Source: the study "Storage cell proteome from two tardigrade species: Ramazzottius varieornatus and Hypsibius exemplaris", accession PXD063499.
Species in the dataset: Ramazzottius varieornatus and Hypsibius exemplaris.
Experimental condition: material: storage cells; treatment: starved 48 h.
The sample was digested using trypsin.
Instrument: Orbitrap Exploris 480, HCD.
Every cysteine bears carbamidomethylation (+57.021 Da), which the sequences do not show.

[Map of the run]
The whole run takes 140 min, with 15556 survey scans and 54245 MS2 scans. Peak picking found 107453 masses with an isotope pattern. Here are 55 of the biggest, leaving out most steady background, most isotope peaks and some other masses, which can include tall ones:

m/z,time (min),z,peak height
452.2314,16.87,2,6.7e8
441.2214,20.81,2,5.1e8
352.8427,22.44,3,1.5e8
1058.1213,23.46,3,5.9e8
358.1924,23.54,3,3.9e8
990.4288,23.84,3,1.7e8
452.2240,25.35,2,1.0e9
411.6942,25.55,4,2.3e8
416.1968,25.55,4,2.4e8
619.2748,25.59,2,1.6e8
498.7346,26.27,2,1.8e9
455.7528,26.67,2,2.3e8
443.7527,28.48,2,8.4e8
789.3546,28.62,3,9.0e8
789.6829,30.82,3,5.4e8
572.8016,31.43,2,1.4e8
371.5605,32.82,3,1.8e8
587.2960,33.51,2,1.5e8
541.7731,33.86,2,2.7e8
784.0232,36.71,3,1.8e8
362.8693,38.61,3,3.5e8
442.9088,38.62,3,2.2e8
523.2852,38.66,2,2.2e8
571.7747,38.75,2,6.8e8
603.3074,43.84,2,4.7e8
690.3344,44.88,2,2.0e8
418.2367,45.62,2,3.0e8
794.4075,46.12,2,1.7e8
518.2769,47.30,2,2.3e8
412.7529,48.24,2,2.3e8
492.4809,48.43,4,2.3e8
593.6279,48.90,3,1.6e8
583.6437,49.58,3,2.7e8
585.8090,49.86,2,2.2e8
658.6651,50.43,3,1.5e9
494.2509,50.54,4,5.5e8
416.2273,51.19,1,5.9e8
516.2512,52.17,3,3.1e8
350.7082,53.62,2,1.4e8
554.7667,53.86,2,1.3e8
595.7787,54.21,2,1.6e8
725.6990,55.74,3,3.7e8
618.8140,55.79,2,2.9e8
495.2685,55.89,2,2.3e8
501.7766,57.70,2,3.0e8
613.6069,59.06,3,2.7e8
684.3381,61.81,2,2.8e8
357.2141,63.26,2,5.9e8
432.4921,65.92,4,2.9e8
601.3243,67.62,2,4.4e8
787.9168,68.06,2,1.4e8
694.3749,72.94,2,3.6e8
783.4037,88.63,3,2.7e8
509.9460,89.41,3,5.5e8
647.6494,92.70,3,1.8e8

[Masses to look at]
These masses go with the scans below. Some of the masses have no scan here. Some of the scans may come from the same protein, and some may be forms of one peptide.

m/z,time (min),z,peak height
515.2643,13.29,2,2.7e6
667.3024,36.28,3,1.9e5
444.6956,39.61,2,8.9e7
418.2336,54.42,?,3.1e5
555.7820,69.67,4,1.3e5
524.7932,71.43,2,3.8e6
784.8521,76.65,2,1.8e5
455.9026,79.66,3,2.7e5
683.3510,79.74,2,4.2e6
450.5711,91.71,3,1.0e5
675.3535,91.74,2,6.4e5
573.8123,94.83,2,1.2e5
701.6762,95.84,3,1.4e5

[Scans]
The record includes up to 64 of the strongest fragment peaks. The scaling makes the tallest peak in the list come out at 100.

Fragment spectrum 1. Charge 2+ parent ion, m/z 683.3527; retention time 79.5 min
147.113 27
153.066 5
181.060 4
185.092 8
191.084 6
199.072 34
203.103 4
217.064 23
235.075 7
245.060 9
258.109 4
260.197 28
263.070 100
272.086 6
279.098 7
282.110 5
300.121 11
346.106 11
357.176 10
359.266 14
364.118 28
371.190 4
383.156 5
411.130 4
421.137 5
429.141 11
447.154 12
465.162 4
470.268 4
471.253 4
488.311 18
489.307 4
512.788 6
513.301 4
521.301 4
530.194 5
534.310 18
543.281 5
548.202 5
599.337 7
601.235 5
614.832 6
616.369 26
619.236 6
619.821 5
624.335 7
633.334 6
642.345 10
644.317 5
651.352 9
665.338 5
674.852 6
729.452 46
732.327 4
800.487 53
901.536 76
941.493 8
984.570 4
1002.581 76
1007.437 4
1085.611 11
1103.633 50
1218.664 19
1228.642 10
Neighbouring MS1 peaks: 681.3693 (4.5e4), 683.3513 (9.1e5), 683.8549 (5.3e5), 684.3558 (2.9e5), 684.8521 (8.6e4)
Candidate: M[Oxidation]DTTTALQEVLK
Estimated probability: 99%
From: 40S ribosomal protein S12 (RvY_17065-1, A0A1D1W6Y4)
Annotation:
- 147.113: y1
- 260.197: y2
- 359.266: y3
- 488.311: y4
- 616.369: y5
- 729.452: y6
- 800.487: y7
- 901.536: y8
- 1002.581: y9
- 1103.633: y10
- 1218.664: y11
- 263.070: b2
- 364.118: b3
- 465.162: b4
- 1007.437: b9
- 599.337: y5-NH3
- 984.570: y9-H2O
- 1085.611: y10-H2O
- 199.072: b2-CH4SO
- 245.060: b2-H2O
- 300.121: b3-CH4SO
- 346.106: b3-H2O
- 447.154: b4-H2O
- 548.202: b5-H2O
- 619.236: b6-H2O
- 732.327: b7-H2O
- 235.075: a2
- 651.352: p-CH4SO^2
- 185.092: int TT-H2O
- 203.103: int TT
- 258.109: int QE
- 357.176: int QEV
- 371.190: int LQE

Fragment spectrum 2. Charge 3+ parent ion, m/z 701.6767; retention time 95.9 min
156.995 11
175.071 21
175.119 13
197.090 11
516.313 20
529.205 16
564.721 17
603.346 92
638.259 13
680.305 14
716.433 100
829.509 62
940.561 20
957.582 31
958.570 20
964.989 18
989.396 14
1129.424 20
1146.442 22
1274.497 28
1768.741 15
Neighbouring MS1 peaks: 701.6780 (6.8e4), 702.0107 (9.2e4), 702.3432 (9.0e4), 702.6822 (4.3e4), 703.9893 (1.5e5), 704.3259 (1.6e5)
Candidate: SSDADFHNNSAQLLSDIIR
Estimated probability: 90%
From: Uncharacterized protein (RvY_17190-1, A0A1D1W1A2)
Annotation:
- 175.119: y1
- 516.313: y4
- 603.346: y5
- 716.433: y6
- 829.509: y7
- 957.582: y8
- 964.989: y17^2
- 175.071: b2
- 1146.442: b11
- 1274.497: b12
- 940.561: y8-NH3
- 529.205: b10-H2O^2
- 1129.424: b11-NH3
- 564.721: b11-H2O^2

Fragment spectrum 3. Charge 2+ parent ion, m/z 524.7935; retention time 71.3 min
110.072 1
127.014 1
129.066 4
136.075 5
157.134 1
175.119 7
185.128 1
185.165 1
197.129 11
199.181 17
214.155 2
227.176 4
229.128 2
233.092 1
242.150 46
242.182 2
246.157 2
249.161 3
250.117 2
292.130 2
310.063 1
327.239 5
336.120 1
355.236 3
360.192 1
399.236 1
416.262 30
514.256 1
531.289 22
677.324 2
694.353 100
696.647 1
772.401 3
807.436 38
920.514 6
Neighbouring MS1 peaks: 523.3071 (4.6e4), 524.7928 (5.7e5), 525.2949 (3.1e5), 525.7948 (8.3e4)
Candidate: GALIYDGLAR
Estimated probability: 99%
From: 40S ribosomal protein S12 (RvY_17065-1, A0A1D1W6Y4)
Annotation:
- 175.119: y1
- 246.157: y2
- 416.262: y4
- 531.289: y5
- 694.353: y6
- 807.436: y7
- 920.514: y8
- 129.066: b2
- 242.150: b3
- 355.236: b4
- 229.128: y2-NH3
- 399.236: y4-NH3
- 677.324: y6-NH3
- 214.155: a3
- 327.239: a4
- 157.134: int AL-CO
- 185.128: int AL
- 199.181: int LI-CO
- 227.176: int LI
- 336.120: int YDG
- 136.075: imm Y

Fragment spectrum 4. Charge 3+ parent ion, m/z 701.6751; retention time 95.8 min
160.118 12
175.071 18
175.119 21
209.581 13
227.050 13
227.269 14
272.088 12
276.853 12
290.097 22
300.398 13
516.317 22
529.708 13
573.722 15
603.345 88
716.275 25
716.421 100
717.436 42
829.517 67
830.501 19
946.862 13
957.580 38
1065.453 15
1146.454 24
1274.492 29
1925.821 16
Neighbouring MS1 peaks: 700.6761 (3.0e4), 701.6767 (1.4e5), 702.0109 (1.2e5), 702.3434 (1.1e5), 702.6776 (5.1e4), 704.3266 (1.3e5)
The same precursor as scan 2 and at about the same time. Shared peaks include that scan's b11, b12, y1, y4, y5, y6, y7 and y8.
Candidate: SSDADFHNNSAQLLSDIIR
Estimated probability: 90%
From: Uncharacterized protein (RvY_17190-1, A0A1D1W1A2)
Annotation:
- 175.119: y1
- 516.317: y4
- 603.345: y5
- 716.421: y6
- 829.517: y7
- 957.580: y8
- 175.071: b2
- 290.097: b3
- 1146.454: b11
- 573.722: b11^2
- 1274.492: b12
- 272.088: b3-H2O

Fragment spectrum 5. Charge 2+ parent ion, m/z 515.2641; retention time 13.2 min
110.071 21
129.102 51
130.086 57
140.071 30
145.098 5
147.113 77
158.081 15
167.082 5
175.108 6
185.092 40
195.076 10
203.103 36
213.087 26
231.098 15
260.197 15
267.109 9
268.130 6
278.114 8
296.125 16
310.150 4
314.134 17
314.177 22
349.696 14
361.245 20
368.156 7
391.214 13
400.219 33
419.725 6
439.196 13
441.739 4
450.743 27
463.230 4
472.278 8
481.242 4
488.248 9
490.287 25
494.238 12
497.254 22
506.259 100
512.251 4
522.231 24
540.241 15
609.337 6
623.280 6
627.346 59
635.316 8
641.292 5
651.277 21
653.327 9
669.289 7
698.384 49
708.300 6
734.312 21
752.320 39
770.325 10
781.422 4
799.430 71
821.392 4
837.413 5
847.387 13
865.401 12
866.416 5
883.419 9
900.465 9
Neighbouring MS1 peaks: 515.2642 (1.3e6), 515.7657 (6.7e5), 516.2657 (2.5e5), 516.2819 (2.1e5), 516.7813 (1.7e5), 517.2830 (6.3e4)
Candidate: ETTAHETLK
Estimated probability: 99%
From: 40S ribosomal protein S12 (RvY_17065-1, A0A1D1W6Y4)
Annotation:
- 147.113: y1
- 260.197: y2
- 361.245: y3
- 490.287: y4
- 627.346: y5
- 314.177: y5^2
- 698.384: y6
- 349.696: y6^2
- 799.430: y7
- 400.219: y7^2
- 450.743: y8^2
- 231.098: b2
- 540.241: b5
- 669.289: b6
- 770.325: b7
- 883.419: b8
- 129.102: y1-H2O
- 130.086: y1-NH3
- 472.278: y4-H2O
- 609.337: y5-H2O
- 781.422: y7-H2O
- 391.214: y7-H2O^2
- 441.739: y8-H2O^2
- 213.087: b2-H2O
- 314.134: b3-H2O
- 522.231: b5-H2O
- 651.277: b6-H2O
- 752.320: b7-H2O
- 865.401: b8-H2O
- 203.103: a2
- 641.292: a6
- 506.259: p-H2O^2
- 267.109: int HE
- 310.150: int TAH
- 368.156: int HET
- 439.196: int TAHE
- 481.242: int HETL
- 110.071: imm H

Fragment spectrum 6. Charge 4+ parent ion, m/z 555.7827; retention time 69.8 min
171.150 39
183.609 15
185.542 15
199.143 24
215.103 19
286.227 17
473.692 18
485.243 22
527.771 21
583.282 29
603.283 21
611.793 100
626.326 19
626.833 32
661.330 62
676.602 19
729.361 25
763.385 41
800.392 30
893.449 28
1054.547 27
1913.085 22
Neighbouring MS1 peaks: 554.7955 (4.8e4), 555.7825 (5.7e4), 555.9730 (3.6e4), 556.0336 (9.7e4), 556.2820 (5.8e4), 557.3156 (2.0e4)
Candidate: LNADAPFAVVGSSEVHDVAGHK
Estimated probability: 90%
From: Septin-type G domain-containing protein (RvY_11524, A0A1D1VIT1)
Annotation:
- 626.326: y6
- 763.385: y7
- 583.282: y11^2
- 611.793: y12^2
- 661.330: y13^2
- 485.243: b5
- 729.361: b7
- 800.392: b8
- 603.283: y12-NH3^2
- 171.150: int VV-CO
- 199.143: int VV
- 215.103: int DV

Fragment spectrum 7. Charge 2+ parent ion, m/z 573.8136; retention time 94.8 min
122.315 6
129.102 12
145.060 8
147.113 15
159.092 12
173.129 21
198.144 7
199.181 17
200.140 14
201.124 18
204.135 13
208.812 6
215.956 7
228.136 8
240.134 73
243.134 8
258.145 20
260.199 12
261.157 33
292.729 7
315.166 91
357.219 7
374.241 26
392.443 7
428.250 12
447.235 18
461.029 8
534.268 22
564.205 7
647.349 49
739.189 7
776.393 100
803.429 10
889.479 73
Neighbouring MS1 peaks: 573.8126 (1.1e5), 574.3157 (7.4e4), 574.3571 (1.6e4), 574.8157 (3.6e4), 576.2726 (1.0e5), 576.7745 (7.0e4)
Candidate: GSLLELSWGGK
Estimated probability: 99%
From: Fumarylacetoacetase (RvY_16126-1, A0A1D1W0B8)
Annotation:
- 147.113: y1
- 204.135: y2
- 261.157: y3
- 447.235: y4
- 534.268: y5
- 647.349: y6
- 776.393: y7
- 889.479: y8
- 145.060: b2
- 258.145: b3
- 129.102: y1-H2O
- 240.134: b3-H2O
- 173.129: int SL-CO
- 201.124: int SL
- 243.134: int LE
- 159.092: imm W

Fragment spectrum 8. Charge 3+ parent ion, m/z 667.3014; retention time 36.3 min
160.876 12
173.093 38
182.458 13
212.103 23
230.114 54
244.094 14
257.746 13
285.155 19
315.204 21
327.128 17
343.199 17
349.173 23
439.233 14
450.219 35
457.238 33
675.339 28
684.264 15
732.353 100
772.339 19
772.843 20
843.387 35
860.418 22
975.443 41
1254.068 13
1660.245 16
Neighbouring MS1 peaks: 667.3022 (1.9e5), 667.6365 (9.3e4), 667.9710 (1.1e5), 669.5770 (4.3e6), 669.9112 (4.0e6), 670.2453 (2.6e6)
Candidate: TAGLNPNDQNDQGPQTSDK
Estimated probability: 99%
From: Uncharacterized protein (RvY_03165-1, A0A1D1UM35)
Annotation:
- 349.173: y3
- 450.219: y4
- 675.339: y6
- 732.353: y7
- 860.418: y8
- 975.443: y9
- 772.339: y14^2
- 173.093: b2
- 230.114: b3
- 343.199: b4
- 457.238: b5
- 843.387: y8-NH3
- 212.103: b3-H2O
- 439.233: b5-H2O
- 315.204: a4
- 244.094: int DQ
- 285.155: int GLN
- 684.264: int PNDQND
- 772.843: y14^2+i

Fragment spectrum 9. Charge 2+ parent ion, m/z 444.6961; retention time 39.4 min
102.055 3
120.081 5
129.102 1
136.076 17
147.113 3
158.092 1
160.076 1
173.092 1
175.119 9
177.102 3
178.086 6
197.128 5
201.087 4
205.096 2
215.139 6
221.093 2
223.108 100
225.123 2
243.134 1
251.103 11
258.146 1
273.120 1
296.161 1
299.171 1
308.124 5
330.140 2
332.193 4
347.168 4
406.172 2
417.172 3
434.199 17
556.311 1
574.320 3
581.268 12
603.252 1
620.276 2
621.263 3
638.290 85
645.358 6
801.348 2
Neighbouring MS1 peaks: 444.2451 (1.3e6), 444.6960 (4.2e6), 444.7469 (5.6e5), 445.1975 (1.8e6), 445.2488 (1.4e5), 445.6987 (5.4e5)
Candidate: SYGFSGDR
Estimated probability: 99%
From: a variant or close relative of Uncharacterized protein (RvY_12594-1, A0A1D1VK14)
Annotation:
- 175.119: y1
- 347.168: y3
- 434.199: y4
- 581.268: y5
- 638.290: y6
- 801.348: y7
- 251.103: b2
- 308.124: b3
- 158.092: y1-NH3
- 273.120: y2-NH3
- 330.140: y3-NH3
- 417.172: y4-NH3
- 620.276: y6-H2O
- 621.263: y6-NH3
- 223.108: a2
- 177.102: int GF-CO
- 205.096: int GF
- 221.093: int YG
- 120.081: imm F
- 136.076: imm Y

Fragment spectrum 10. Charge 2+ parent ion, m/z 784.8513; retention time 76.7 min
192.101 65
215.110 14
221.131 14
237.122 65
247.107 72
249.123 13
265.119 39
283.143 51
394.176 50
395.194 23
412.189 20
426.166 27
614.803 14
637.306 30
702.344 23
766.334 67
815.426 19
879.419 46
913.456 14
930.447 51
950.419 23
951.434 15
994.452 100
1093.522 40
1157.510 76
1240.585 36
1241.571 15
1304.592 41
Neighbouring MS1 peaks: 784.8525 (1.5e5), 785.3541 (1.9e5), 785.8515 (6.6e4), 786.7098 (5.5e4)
Candidate: YTFYDIENQM[Oxidation]TK
Estimated probability: 99%
From: Uncharacterized protein (RvY_03165-1, A0A1D1UM35)
Annotation:
- 395.194: y3
- 637.306: y5
- 766.334: y6
- 879.419: y7
- 994.452: y8
- 1157.510: y9
- 1304.592: y10
- 265.119: b2
- 412.189: b3
- 702.344: y6-CH4SO
- 815.426: y7-CH4SO
- 1093.522: y9-CH4SO
- 1240.585: y10-CH4SO
- 247.107: b2-H2O
- 394.176: b3-H2O
- 237.122: a2
- 249.123: int TF
- 426.166: int FYD

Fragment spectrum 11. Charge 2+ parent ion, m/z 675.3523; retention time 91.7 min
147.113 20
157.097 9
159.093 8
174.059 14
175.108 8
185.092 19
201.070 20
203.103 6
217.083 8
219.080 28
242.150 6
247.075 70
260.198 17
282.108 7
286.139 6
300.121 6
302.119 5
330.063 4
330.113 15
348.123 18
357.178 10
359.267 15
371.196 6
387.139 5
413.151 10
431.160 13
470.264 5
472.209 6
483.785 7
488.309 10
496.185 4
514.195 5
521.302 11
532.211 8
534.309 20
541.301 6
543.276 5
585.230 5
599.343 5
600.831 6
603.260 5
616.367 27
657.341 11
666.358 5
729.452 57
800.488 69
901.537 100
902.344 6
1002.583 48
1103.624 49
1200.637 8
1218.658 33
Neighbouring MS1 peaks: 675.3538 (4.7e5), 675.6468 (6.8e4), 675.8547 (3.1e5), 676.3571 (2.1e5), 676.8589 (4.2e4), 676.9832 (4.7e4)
Relative to scan 1, this peptide measures about 16.00 Da lighter. Recurring here: that scan's y4, y5, y6, y7, y8, y9, y10 and y11. Shifted by that mass: that scan's b2 to 247.075, b3 to 348.123.
Candidate: MDTTTALQEVLK
Estimated probability: 99%
From: 40S ribosomal protein S12 (RvY_17065-1, A0A1D1W6Y4)
Annotation:
- 147.113: y1
- 260.198: y2
- 359.267: y3
- 488.309: y4
- 616.367: y5
- 729.452: y6
- 800.488: y7
- 901.537: y8
- 1002.583: y9
- 1103.624: y10
- 1218.658: y11
- 247.075: b2
- 348.123: b3
- 599.343: y5-NH3
- 600.831: y11-H2O^2
- 330.113: b3-H2O
- 431.160: b4-H2O
- 532.211: b5-H2O
- 219.080: a2
- 175.108: int TT-CO
- 185.092: int TT-H2O
- 203.103: int TT
- 217.083: int DT
- 242.150: int LQ
- 357.178: int QEV
- 371.196: int LQE
- 470.264: int LQEV

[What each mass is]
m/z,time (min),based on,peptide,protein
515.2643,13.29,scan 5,ETTAHETLK,40S ribosomal protein S12 (A0A1D1W6Y4)
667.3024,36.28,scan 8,TAGLNPNDQNDQGPQTSDK,Uncharacterized protein (A0A1D1UM35)
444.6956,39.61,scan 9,SYGFSGDR,a variant or close relative of Uncharacterized protein (A0A1D1VK14)
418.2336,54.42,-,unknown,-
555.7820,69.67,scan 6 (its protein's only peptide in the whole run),LNADAPFAVVGSSEVHDVAGHK,Septin-type G domain-containing protein (A0A1D1VIT1) (rests on one peptide)
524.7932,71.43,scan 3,GALIYDGLAR,40S ribosomal protein S12 (A0A1D1W6Y4)
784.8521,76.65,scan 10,YTFYDIENQM[Oxidation]TK,Uncharacterized protein (A0A1D1UM35)
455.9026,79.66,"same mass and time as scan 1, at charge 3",M[Oxidation]DTTTALQEVLK,40S ribosomal protein S12 (A0A1D1W6Y4)
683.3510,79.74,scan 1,M[Oxidation]DTTTALQEVLK,40S ribosomal protein S12 (A0A1D1W6Y4)
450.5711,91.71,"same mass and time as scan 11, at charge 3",MDTTTALQEVLK,40S ribosomal protein S12 (A0A1D1W6Y4)
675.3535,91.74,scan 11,MDTTTALQEVLK,40S ribosomal protein S12 (A0A1D1W6Y4)
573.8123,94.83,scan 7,GSLLELSWGGK,Fumarylacetoacetase (A0A1D1W0B8)
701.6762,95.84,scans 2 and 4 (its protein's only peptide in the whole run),SSDADFHNNSAQLLSDIIR,Uncharacterized protein (A0A1D1W1A2) (rests on one peptide)

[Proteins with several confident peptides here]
- Scans 1, 3, 5 and 11: 3 peptides of 40S ribosomal protein S12 (RvY_17065-1, A0A1D1W6Y4). These scans cover residues 34-55 and 139-147 of its 164 residues.
- Scans 8 and 10: 2 peptides of Uncharacterized protein (RvY_03165-1, A0A1D1UM35). These scans cover residues 70-88 and 144-155 of its 173 residues.